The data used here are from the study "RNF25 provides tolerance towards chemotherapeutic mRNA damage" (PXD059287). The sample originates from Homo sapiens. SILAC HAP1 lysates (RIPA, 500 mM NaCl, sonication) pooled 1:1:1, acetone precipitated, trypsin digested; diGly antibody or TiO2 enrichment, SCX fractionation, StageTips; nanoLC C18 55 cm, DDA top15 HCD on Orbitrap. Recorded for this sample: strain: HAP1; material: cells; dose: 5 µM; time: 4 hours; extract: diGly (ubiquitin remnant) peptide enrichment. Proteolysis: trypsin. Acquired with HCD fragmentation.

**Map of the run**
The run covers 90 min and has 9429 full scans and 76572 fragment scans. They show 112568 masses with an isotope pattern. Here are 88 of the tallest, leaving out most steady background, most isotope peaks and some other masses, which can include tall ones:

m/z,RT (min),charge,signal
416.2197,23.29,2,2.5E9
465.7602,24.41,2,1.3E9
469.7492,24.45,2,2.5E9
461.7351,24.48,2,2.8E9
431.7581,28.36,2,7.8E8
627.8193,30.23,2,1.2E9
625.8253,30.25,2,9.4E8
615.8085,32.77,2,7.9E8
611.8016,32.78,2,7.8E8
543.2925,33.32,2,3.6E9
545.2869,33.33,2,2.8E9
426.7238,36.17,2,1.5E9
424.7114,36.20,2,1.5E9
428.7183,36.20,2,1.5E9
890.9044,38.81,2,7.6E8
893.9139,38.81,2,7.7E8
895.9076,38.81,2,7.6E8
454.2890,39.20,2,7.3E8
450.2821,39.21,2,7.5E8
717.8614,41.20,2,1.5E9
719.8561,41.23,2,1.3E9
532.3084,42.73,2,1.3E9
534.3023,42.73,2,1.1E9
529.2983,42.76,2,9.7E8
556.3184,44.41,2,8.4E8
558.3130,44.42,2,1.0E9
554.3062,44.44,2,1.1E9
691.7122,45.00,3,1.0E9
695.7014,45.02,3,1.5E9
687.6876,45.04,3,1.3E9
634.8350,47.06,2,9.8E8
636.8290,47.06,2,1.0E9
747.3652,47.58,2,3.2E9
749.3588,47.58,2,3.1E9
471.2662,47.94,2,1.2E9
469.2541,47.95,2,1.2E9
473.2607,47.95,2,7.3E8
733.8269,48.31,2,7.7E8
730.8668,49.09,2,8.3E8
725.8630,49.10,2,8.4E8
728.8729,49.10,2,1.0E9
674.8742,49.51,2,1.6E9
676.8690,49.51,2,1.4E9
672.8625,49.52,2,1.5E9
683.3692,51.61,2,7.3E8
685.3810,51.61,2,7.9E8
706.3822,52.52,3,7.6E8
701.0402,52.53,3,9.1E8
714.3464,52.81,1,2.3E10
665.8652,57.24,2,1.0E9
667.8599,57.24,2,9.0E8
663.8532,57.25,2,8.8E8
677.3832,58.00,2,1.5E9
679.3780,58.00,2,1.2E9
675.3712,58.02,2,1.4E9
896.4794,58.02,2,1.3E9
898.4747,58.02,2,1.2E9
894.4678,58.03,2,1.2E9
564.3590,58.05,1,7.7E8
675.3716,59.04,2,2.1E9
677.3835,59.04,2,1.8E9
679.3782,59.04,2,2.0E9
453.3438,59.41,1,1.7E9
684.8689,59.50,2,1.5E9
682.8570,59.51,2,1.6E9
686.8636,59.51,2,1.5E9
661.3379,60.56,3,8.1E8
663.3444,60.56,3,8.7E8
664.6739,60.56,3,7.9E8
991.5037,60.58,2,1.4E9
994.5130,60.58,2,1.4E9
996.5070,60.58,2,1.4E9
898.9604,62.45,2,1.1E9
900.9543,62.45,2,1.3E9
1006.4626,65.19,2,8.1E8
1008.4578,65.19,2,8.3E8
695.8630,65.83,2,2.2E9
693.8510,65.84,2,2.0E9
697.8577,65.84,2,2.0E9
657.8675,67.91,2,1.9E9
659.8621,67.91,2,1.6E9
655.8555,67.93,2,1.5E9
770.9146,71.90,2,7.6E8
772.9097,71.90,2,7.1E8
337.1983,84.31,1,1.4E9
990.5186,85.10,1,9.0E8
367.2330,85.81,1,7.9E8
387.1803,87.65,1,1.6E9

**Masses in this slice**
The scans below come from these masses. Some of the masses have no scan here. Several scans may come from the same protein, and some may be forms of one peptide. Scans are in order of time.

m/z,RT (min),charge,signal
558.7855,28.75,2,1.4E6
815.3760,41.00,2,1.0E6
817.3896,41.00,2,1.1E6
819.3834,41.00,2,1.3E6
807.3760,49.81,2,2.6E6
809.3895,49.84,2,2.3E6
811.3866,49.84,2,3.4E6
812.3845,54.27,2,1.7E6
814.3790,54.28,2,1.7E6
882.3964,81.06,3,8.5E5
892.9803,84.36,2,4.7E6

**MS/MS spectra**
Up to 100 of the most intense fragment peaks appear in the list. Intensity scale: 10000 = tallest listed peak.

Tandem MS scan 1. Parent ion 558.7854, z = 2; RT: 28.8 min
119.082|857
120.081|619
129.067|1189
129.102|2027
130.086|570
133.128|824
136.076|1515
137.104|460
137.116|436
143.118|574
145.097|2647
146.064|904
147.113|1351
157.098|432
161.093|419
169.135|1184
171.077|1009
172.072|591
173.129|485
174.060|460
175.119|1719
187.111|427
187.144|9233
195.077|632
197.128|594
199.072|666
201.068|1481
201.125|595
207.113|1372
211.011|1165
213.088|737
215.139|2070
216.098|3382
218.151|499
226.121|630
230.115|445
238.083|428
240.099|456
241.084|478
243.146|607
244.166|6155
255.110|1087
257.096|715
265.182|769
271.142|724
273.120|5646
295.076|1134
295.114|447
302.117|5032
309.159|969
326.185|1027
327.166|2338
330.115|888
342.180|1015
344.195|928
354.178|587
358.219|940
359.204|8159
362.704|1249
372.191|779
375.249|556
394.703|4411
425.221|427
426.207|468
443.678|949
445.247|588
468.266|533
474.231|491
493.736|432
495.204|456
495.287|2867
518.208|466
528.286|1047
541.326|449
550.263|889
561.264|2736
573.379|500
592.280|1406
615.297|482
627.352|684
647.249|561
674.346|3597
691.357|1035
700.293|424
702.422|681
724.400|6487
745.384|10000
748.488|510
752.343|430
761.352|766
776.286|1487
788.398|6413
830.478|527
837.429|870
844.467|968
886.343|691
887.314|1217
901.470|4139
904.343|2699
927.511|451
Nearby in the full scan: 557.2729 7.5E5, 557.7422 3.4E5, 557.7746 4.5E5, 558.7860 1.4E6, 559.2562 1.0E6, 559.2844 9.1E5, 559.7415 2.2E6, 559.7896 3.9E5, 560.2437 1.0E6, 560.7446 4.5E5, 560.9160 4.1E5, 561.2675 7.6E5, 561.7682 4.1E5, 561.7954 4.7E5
Interpreted peaks: 175.119 [y1 +R], 359.204 [y3 +PS], 474.231 [y4 +D], 561.264 [y5 +S], 674.346 [y6 +I], 745.384 [y7 +A], 901.470 [y9 +GV], 216.098 [b2 +TN], 273.120 [b3 +G], 372.191 [b4 +V], 342.180 [y3-NH3], 199.072 [b2-NH3], 255.110 [b3-H2O], 354.178 [b4-H2O], 344.195 [a4], 271.142 [NGV internal]
Leading candidate: TNGVAISDPSR, 0.99

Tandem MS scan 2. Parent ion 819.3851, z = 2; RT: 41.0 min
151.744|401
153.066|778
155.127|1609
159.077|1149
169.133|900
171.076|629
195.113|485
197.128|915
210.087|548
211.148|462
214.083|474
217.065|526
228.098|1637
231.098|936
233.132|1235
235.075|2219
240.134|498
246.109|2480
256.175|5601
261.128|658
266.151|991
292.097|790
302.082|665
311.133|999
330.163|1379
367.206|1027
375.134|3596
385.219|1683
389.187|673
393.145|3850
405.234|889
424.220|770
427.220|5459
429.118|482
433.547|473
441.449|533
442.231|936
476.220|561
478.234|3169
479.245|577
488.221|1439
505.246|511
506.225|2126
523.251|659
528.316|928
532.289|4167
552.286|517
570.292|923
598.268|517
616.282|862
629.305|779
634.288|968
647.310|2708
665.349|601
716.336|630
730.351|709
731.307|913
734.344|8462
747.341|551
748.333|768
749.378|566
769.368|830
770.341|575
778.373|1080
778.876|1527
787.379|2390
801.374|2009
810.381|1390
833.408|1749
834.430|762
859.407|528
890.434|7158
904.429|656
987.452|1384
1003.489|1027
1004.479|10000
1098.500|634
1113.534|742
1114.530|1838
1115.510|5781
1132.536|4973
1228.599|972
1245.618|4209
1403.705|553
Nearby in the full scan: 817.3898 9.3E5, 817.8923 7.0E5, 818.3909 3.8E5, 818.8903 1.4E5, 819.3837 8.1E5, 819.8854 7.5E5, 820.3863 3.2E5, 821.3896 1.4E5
Interpreted peaks: 155.127 [y1 +K(+8.01)], 256.175 [y2 +T], 385.219 [y3 +E], 532.289 [y4 +F], 647.310 [y5 +D], 734.344 [y6 +S], 833.408 [y7 +V], 890.434 [y8 +G], 1004.479 [y9 +N], 1132.536 [y10 +Q], 1245.618 [y11 +L], 159.077 [b2 +TG], 246.109 [b3 +S], 393.145 [b4 +M(+15.99)], 506.225 [b5 +L], 634.288 [b6 +Q], 748.333 [b7 +N], 904.429 [b9 +GV], 367.206 [y3-H2O], 629.305 [y5-H2O], 716.336 [y6-H2O], 987.452 [y9-NH3], 1114.530 [y10-H2O], 1115.510 [y10-NH3], 1228.599 [y11-NH3], 228.098 [b3-H2O], 375.134 [b4-H2O], 442.231 [b5-CH4SO], 488.221 [b5-H2O], 570.292 [b6-CH4SO], 616.282 [b6-H2O], 731.307 [b7-NH3], 478.234 [a5], 787.379 [parent-CH4SO++], 810.381 [parent-H2O++], 217.065 [SM(+15.99)-H2O internal], 231.098 [ET internal], 233.132 [M(+15.99)L-CO internal], 235.075 [SM(+15.99) internal], 261.128 [M(+15.99)L internal], 292.097 [GSM(+15.99) internal], 389.187 [M(+15.99)LQ internal], 476.220 [SM(+15.99)LQ internal]
Leading candidate: TGSM(+15.99)LQNGVSDFETK(+8.01), 0.99

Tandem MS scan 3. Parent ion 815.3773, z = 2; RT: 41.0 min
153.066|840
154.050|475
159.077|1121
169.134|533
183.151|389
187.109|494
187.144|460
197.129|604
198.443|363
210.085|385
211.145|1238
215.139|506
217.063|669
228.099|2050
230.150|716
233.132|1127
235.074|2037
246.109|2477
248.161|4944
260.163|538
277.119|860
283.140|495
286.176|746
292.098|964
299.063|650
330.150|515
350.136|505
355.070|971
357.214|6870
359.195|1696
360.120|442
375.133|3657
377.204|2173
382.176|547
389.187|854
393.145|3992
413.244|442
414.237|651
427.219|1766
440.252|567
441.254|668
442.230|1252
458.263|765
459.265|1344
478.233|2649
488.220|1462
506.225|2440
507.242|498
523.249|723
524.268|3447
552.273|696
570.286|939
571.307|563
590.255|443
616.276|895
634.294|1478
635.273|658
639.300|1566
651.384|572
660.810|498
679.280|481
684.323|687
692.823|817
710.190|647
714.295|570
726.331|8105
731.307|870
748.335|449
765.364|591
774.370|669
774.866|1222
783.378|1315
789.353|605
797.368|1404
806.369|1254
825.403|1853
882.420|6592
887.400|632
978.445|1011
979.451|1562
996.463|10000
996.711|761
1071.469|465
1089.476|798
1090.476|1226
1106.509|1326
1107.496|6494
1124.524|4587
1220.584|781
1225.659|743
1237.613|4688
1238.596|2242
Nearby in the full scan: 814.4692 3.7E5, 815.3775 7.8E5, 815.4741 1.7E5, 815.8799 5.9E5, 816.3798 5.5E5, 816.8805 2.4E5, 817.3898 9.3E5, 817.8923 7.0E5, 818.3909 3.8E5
Against scan 2, this peptide measures about 8.02 Da lighter. Shared peaks include that scan's b2, b3, b4, b5, b6 and b7. Moved by the same mass: that scan's y2 to 248.161, y3 to 377.204, y4 to 524.268, y5 to 639.300, y6 to 726.331.
Interpreted peaks: 248.161 [y2 +TK], 377.204 [y3 +E], 524.268 [y4 +F], 639.300 [y5 +D], 726.331 [y6 +S], 825.403 [y7 +V], 882.420 [y8 +G], 996.463 [y9 +N], 1124.524 [y10 +Q], 1237.613 [y11 +L], 692.823 [y12++ +M(+15.99)], 159.077 [b2 +TG], 246.109 [b3 +S], 393.145 [b4 +M(+15.99)], 506.225 [b5 +L], 634.294 [b6 +Q], 748.335 [b7 +N], 230.150 [y2-H2O], 359.195 [y3-H2O], 507.242 [y4-NH3], 978.445 [y9-H2O], 979.451 [y9-NH3], 1106.509 [y10-H2O], 1107.496 [y10-NH3], 1220.584 [y11-NH3], 228.099 [b3-H2O], 375.133 [b4-H2O], 442.230 [b5-CH4SO], 488.220 [b5-H2O], 570.286 [b6-CH4SO], 616.276 [b6-H2O], 731.307 [b7-NH3], 887.400 [b9-NH3], 478.233 [a5], 783.378 [parent-CH4SO++], 806.369 [parent-H2O++], 187.109 [VS internal], 217.063 [SM(+15.99)-H2O internal], 235.074 [SM(+15.99) internal], 277.119 [FE internal], 292.098 [GSM(+15.99) internal], 350.136 [SDF internal], 389.187 [M(+15.99)LQ internal]
Leading candidate: TGSM(+15.99)LQNGVSDFETK, 0.99

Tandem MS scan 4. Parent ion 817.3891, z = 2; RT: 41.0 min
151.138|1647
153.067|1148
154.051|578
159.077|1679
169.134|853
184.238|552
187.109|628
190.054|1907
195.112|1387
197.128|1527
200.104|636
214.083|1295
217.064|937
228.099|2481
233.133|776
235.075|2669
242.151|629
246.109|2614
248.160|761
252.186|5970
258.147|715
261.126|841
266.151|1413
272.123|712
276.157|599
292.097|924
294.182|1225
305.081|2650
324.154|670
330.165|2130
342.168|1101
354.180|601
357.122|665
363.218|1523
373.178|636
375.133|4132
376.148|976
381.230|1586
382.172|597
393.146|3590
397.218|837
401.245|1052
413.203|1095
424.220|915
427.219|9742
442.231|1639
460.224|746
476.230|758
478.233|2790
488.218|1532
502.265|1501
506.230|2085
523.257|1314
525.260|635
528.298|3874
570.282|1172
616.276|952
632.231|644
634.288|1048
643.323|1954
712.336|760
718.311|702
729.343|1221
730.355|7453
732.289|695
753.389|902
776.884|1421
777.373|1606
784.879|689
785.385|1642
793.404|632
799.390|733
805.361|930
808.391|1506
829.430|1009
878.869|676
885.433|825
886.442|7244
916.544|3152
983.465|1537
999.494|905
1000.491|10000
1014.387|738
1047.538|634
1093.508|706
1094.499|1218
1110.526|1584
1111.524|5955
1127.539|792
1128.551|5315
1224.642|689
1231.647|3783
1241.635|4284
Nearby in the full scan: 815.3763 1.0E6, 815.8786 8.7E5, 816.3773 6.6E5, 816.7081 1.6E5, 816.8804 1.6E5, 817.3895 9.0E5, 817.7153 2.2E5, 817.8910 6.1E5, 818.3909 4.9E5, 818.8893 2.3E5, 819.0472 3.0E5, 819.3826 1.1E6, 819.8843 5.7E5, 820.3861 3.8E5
Relative to scan 3, the neutral mass is about 4.02 Da heavier. The peaks in common include scan 3's b2, b3, b4, b5 and b6. Shifted by that mass: that scan's y2 to 252.186, y3 to 381.230, y4 to 528.298, y5 to 643.323, y6 to 730.355.
Interpreted peaks: 151.138 [y1 +K(+4.03)], 252.186 [y2 +T], 381.230 [y3 +E], 528.298 [y4 +F], 643.323 [y5 +D], 730.355 [y6 +S], 829.430 [y7 +V], 886.442 [y8 +G], 1000.491 [y9 +N], 1128.551 [y10 +Q], 1241.635 [y11 +L], 159.077 [b2 +TG], 246.109 [b3 +S], 393.146 [b4 +M(+15.99)], 506.230 [b5 +L], 634.288 [b6 +Q], 805.361 [b8 +NG], 363.218 [y3-H2O], 983.465 [y9-NH3], 1111.524 [y10-NH3], 729.343 [y13-H2O++], 228.099 [b3-H2O], 375.133 [b4-H2O], 442.231 [b5-CH4SO], 488.218 [b5-H2O], 616.276 [b6-H2O], 478.233 [a5], 808.391 [parent-H2O++], 187.109 [VS internal], 217.064 [SM(+15.99)-H2O internal], 233.133 [M(+15.99)L-CO internal], 235.075 [SM(+15.99) internal], 242.151 [LQ internal], 261.126 [M(+15.99)L internal], 292.097 [GSM(+15.99) internal]
Leading candidate: TGSM(+15.99)LQNGVSDFETK(+4.03), 0.99

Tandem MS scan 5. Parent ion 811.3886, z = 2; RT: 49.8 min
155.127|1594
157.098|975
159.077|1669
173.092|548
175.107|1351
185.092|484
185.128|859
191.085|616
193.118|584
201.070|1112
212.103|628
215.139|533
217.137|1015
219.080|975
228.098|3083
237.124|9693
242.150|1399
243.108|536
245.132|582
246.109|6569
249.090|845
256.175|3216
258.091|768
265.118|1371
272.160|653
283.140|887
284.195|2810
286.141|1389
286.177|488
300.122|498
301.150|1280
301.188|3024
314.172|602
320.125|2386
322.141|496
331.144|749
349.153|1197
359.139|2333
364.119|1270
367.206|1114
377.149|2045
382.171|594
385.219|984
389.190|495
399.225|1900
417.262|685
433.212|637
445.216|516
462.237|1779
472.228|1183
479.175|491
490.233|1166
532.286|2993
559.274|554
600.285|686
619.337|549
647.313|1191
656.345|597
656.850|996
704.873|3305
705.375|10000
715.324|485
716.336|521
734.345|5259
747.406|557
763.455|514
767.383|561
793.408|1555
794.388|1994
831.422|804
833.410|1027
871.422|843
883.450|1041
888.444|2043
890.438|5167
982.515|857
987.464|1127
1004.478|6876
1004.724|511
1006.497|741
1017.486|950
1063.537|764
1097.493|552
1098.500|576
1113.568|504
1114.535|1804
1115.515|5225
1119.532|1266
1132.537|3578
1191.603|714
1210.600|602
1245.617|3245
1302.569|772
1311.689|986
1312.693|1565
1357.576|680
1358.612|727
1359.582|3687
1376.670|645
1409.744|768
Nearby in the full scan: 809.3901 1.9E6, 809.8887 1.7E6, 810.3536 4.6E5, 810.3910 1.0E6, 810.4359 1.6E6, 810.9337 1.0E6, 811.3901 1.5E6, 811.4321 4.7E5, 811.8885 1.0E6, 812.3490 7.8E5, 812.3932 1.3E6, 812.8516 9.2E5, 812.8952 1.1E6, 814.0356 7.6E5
Against scan 2, this peptide measures about 15.99 Da lighter. The peaks in common include scan 2's y4, y5, y6, y7, y8, y9, y10 and y11. Shifted by that mass: scan 2's b4 to 377.149, b5 to 490.233.
Interpreted peaks: 155.127 [y1 +K(+8.01)], 256.175 [y2 +T], 385.219 [y3 +E], 532.286 [y4 +F], 647.313 [y5 +D], 734.345 [y6 +S], 833.410 [y7 +V], 890.438 [y8 +G], 1004.478 [y9 +N], 1132.537 [y10 +Q], 1245.617 [y11 +L], 1376.670 [y12 +M], 159.077 [b2 +TG], 246.109 [b3 +S], 377.149 [b4 +M], 490.233 [b5 +L], 367.206 [y3-H2O], 716.336 [y6-H2O], 1114.535 [y10-H2O], 1115.515 [y10-NH3], 228.098 [b3-H2O], 359.139 [b4-H2O], 472.228 [b5-H2O], 600.285 [b6-H2O], 349.153 [a4], 462.237 [a5], 157.098 [GV internal], 191.085 [SM-CO internal], 201.070 [SM-H2O internal], 217.137 [ML-CO internal], 219.080 [SM internal], 242.150 [LQ internal], 243.108 [QN internal], 245.132 [ML internal], 479.175 [SDFE internal]
Leading candidate: TGSMLQNGVSDFETK(+8.01), 0.99

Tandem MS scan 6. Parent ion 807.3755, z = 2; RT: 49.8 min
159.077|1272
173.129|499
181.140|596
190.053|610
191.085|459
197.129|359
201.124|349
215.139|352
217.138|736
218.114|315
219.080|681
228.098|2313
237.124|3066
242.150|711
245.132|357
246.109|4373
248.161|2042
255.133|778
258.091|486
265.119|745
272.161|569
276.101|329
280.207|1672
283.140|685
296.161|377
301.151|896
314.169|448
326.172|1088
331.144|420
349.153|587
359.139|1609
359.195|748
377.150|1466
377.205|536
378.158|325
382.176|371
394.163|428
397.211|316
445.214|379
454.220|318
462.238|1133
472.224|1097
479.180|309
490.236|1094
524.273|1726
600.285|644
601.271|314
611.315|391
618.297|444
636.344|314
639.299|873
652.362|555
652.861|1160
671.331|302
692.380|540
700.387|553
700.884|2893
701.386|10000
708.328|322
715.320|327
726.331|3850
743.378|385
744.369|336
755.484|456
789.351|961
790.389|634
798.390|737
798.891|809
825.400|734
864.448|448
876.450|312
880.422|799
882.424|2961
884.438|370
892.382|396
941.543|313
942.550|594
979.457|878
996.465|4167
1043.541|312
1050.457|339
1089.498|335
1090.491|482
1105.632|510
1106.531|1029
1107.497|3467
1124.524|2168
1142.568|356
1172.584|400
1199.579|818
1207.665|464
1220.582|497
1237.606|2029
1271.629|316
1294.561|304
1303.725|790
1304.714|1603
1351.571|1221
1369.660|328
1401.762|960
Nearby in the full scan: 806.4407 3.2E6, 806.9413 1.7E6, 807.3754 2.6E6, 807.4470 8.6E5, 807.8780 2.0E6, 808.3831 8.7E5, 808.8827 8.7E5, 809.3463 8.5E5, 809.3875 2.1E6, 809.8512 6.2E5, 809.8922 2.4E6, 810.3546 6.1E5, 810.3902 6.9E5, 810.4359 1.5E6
Compared with scan 5, this peptide measures about 8.03 Da lighter. The peaks in common include scan 5's b2, b3, b4 and b5. Shifted by that mass: scan 5's y4 to 524.273, y5 to 639.299, y6 to 726.331, y7 to 825.400, y8 to 882.424.
Interpreted peaks: 248.161 [y2 +TK], 377.205 [y3 +E], 524.273 [y4 +F], 639.299 [y5 +D], 726.331 [y6 +S], 825.400 [y7 +V], 882.424 [y8 +G], 996.465 [y9 +N], 1124.524 [y10 +Q], 1237.606 [y11 +L], 159.077 [b2 +TG], 246.109 [b3 +S], 377.150 [b4 +M], 490.236 [b5 +L], 618.297 [b6 +Q], 789.351 [b8 +NG], 1090.491 [b11 +VSD], 359.195 [y3-H2O], 708.328 [y6-H2O], 1107.497 [y10-NH3], 1220.582 [y11-NH3], 228.098 [b3-H2O], 359.139 [b4-H2O], 472.224 [b5-H2O], 600.285 [b6-H2O], 601.271 [b6-NH3], 218.114 [a3], 349.153 [a4], 462.238 [a5], 191.085 [SM-CO internal], 217.138 [ML-CO internal], 219.080 [SM internal], 242.150 [LQ internal], 245.132 [ML internal], 258.091 [GSM-H2O internal], 276.101 [GSM internal], 479.180 [SDFE internal]
Leading candidate: TGSMLQNGVSDFETK, 0.99

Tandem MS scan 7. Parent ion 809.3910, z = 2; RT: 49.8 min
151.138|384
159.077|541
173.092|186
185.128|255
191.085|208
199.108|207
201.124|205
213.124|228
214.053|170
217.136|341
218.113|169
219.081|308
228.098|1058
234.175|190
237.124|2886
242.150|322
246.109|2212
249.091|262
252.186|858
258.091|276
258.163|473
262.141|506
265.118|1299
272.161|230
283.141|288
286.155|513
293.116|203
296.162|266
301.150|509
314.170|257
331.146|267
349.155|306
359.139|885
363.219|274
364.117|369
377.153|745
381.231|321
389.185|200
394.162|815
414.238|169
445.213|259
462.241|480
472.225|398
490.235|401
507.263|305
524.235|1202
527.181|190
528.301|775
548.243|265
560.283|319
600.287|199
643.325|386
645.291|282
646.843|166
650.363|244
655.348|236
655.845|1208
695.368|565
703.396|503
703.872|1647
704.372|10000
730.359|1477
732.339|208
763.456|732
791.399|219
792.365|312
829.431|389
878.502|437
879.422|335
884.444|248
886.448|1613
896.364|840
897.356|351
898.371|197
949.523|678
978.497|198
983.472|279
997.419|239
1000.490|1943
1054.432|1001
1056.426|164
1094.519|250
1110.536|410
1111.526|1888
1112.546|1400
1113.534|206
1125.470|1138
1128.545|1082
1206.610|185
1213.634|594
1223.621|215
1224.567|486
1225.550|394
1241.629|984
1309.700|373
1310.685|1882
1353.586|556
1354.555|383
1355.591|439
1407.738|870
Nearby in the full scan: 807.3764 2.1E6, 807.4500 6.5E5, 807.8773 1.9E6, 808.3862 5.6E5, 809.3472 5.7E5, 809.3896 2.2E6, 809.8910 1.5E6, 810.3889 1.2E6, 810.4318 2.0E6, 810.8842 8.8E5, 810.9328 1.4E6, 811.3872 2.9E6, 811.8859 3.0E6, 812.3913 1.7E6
Compared with scan 6, this peptide measures about 4.03 Da heavier. Shared peaks include scan 6's b2, b3, b4 and b5. Moved by the same mass: scan 6's y2 to 252.186, y3 to 381.231, y4 to 528.301, y5 to 643.325, y6 to 730.359.
Interpreted peaks: 151.138 [y1 +K(+4.03)], 252.186 [y2 +T], 381.231 [y3 +E], 528.301 [y4 +F], 643.325 [y5 +D], 730.359 [y6 +S], 829.431 [y7 +V], 886.448 [y8 +G], 1000.490 [y9 +N], 1128.545 [y10 +Q], 1241.629 [y11 +L], 159.077 [b2 +TG], 246.109 [b3 +S], 377.153 [b4 +M], 490.235 [b5 +L], 732.339 [b7 +QN], 234.175 [y2-H2O], 363.219 [y3-H2O], 983.472 [y9-NH3], 1110.536 [y10-H2O], 1111.526 [y10-NH3], 1223.621 [y11-H2O], 228.098 [b3-H2O], 359.139 [b4-H2O], 472.225 [b5-H2O], 600.287 [b6-H2O], 218.113 [a3], 349.155 [a4], 462.241 [a5], 389.185 [GSML internal]
Leading candidate: TGSMLQNGVSDFETK(+4.03), 0.99

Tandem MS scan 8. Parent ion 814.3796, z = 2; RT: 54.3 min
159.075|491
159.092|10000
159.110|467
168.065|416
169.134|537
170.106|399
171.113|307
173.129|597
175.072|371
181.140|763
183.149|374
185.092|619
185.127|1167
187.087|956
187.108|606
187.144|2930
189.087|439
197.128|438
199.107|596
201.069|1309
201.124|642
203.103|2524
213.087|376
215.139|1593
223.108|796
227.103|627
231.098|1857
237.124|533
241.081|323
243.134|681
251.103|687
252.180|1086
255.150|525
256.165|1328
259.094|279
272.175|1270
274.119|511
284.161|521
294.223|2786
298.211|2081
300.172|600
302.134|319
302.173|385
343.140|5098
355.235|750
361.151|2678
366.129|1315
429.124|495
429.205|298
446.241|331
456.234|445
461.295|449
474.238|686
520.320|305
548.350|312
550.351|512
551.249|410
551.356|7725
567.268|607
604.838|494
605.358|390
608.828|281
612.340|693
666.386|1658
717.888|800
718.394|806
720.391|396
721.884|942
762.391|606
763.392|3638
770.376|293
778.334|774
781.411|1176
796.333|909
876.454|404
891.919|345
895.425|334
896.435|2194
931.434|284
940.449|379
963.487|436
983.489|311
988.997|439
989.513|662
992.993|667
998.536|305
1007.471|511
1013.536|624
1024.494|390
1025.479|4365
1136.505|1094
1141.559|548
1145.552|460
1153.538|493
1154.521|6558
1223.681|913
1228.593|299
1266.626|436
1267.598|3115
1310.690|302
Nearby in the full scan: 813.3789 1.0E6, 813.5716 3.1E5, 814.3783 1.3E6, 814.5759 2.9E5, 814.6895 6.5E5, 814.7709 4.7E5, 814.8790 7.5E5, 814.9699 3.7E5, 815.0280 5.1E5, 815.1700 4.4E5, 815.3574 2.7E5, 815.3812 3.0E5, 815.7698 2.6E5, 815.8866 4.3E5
Interpreted peaks: 185.127 [y1 +R(+10.01)], 256.165 [y2 +A], 355.235 [y3 +V], 551.356 [y5 +PV], 666.386 [y6 +D], 781.411 [y7 +D], 896.435 [y8 +D], 1025.479 [y9 +E], 1154.521 [y10 +E], 1267.598 [y11 +L], 175.072 [b2 +SS], 361.151 [b3 +W], 474.238 [b4 +L], 763.392 [y7-H2O], 1007.471 [y9-H2O], 1136.505 [y10-H2O], 343.140 [b3-H2O], 446.241 [a4], 169.134 [PV-CO internal], 171.113 [VA internal], 185.092 [DP-CO internal], 197.128 [PV internal], 213.087 [DP internal], 215.139 [LE-CO internal], 231.098 [EE-CO internal], 241.081 [EE-H2O internal], 243.134 [LE internal], 259.094 [EE internal], 272.175 [WL-CO internal], 274.119 [SW internal], 300.172 [WL internal], 159.092 [imm W]
Leading candidate: SSWLEEDDDPVVAR(+10.01), 0.99

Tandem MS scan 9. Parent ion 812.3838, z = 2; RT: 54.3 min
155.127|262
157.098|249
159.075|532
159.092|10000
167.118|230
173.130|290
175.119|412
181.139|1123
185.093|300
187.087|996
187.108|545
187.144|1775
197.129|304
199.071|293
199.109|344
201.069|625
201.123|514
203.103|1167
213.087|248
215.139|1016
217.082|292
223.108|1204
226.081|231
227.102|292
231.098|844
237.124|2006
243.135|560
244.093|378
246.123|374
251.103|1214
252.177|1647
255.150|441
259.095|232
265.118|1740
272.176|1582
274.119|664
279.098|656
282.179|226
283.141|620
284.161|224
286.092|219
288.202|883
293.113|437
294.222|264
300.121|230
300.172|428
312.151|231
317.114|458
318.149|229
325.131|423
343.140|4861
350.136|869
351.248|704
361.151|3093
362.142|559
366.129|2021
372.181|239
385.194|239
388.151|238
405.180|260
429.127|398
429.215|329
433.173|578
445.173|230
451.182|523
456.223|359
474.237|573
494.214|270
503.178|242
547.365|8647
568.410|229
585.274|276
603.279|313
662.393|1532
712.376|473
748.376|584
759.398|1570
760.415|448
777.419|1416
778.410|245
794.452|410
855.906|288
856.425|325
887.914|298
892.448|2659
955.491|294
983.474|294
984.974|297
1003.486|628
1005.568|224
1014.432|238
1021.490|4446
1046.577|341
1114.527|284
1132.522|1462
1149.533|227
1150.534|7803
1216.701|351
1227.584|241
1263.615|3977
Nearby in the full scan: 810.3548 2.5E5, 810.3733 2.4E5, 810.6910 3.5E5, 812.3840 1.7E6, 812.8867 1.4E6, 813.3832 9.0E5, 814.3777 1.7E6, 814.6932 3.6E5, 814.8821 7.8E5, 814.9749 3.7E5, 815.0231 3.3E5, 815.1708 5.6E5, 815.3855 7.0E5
Compared with scan 8, this peptide measures about 3.99 Da lighter. Shared peaks include that scan's b3 and b4. Moved by the same mass: scan 8's y1 to 181.139, y2 to 252.177, y3 to 351.248, y5 to 547.365, y6 to 662.393.
Interpreted peaks: 181.139 [y1 +R(+6.02)], 252.177 [y2 +A], 351.248 [y3 +V], 547.365 [y5 +PV], 662.393 [y6 +D], 777.419 [y7 +D], 892.448 [y8 +D], 1021.490 [y9 +E], 1150.534 [y10 +E], 1263.615 [y11 +L], 361.151 [b3 +SSW], 474.237 [b4 +L], 603.279 [b5 +E], 1003.486 [y9-H2O], 1132.522 [y10-H2O], 343.140 [b3-H2O], 456.223 [b4-H2O], 185.093 [DP-CO internal], 197.129 [PV internal], 213.087 [DP internal], 215.139 [LE-CO internal], 231.098 [EE-CO internal], 243.135 [LE internal], 246.123 [SW-CO internal], 259.095 [EE internal], 272.176 [WL-CO internal], 274.119 [SW internal], 300.172 [WL internal], 429.215 [WLE internal], 159.092 [imm W]
Leading candidate: SSWLEEDDDPVVAR(+6.02), 0.99

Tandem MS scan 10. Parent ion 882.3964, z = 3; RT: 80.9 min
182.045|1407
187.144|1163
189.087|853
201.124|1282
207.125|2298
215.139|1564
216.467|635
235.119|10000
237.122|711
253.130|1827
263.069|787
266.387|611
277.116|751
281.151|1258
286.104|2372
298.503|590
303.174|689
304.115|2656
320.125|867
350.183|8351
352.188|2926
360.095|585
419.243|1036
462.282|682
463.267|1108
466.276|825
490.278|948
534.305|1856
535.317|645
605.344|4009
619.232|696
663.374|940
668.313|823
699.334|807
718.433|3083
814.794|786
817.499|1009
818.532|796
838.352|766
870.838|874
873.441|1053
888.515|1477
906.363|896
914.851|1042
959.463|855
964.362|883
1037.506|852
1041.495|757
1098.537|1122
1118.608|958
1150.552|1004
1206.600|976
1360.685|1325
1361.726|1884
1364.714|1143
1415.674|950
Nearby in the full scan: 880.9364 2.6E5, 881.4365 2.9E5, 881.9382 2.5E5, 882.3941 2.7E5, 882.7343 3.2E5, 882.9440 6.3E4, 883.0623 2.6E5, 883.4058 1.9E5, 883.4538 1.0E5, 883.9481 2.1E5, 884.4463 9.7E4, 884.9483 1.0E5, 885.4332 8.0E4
Interpreted peaks: 253.130 [y2 +HP], 350.183 [y3 +P], 463.267 [y4 +L], 534.305 [y5 +A], 605.344 [y6 +A], 303.174 [y6++], 718.433 [y7 +I], 817.499 [y8 +V], 1118.608 [y11 +TEA], 959.463 [y17++], 189.087 [b2 +TS], 304.115 [b3 +D], 814.794 [b14++], 914.851 [b16++ +EA], 964.362 [b17++ +V], 235.119 [y2-H2O], 286.104 [b3-H2O], 263.069 [DM[+15.9949] internal], 419.243 [ALPH internal]
Leading candidate: TSDM[+15.9949]GGYATC[+125.0477]HDFTEAVIAALPHP, 0.90

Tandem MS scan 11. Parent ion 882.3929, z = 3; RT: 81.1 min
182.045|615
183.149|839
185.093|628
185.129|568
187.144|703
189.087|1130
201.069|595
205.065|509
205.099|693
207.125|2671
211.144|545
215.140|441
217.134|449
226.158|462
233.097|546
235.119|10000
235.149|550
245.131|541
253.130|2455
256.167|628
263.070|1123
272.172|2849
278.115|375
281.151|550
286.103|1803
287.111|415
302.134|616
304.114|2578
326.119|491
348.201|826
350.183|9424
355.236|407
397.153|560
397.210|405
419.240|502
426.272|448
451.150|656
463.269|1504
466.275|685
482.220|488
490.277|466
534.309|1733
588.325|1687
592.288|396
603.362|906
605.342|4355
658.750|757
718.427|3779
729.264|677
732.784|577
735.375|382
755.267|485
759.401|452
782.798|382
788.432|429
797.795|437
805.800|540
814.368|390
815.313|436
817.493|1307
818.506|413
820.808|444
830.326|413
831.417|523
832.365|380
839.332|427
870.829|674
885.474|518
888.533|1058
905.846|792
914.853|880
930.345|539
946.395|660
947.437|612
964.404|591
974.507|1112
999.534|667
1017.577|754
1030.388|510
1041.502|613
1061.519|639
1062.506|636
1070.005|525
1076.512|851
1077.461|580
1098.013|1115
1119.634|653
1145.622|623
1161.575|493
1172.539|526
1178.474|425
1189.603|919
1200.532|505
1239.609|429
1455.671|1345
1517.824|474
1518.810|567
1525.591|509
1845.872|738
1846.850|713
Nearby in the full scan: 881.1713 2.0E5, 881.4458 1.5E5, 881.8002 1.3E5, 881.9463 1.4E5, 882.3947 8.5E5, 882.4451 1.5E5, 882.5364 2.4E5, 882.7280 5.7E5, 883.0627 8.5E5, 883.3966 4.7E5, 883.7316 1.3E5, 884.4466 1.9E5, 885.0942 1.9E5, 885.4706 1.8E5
Same precursor as scan 10 and at about the same time. Recurring here: scan 10's b16++, y2, y3, y4, y5, y6, y7 and y8.
Interpreted peaks: 253.130 [y2 +HP], 350.183 [y3 +P], 463.269 [y4 +L], 534.309 [y5 +A], 605.342 [y6 +A], 718.427 [y7 +I], 817.493 [y8 +V], 888.533 [y9 +A], 1017.577 [y10 +E], 759.401 [y14++], 1098.013 [y20++], 189.087 [b2 +TS], 304.114 [b3 +D], 451.150 [b4 +M[+15.9949]], 914.853 [b16++], 235.119 [y2-H2O], 286.103 [b3-H2O], 755.267 [b13-H2O++], 805.800 [b14-H2O++], 905.846 [b16-H2O++], 256.167 [IAA internal], 278.115 [GGY internal], 302.134 [TEA internal], 355.236 [AVIA internal], 419.240 [ALPH internal]
Leading candidate: TSDM[+15.9949]GGYATC[+125.0477]HDFTEAVIAALPHP, 0.90

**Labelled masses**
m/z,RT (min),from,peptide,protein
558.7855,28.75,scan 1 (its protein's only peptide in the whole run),TNGVAISDPSR,PRAG1 (rests on one peptide)
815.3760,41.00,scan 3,TGSM(+15.99)LQNGVSDFETK,SPATS2
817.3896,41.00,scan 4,TGSM(+15.99)LQNGVSDFETK(+4.03),SPATS2
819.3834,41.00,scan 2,TGSM(+15.99)LQNGVSDFETK(+8.01),SPATS2
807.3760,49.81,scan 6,TGSMLQNGVSDFETK,SPATS2
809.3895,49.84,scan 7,TGSMLQNGVSDFETK(+4.03),SPATS2
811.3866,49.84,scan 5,TGSMLQNGVSDFETK(+8.01),SPATS2
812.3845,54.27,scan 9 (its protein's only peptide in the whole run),SSWLEEDDDPVVAR(+6.02),P4HA2 (rests on one peptide)
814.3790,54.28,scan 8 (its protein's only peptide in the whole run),SSWLEEDDDPVVAR(+10.01),P4HA2 (rests on one peptide)
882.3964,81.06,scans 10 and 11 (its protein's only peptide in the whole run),TSDM[+15.9949]GGYATC[+125.0477]HDFTEAVIAALPHP,IDH3B (rests on one peptide)
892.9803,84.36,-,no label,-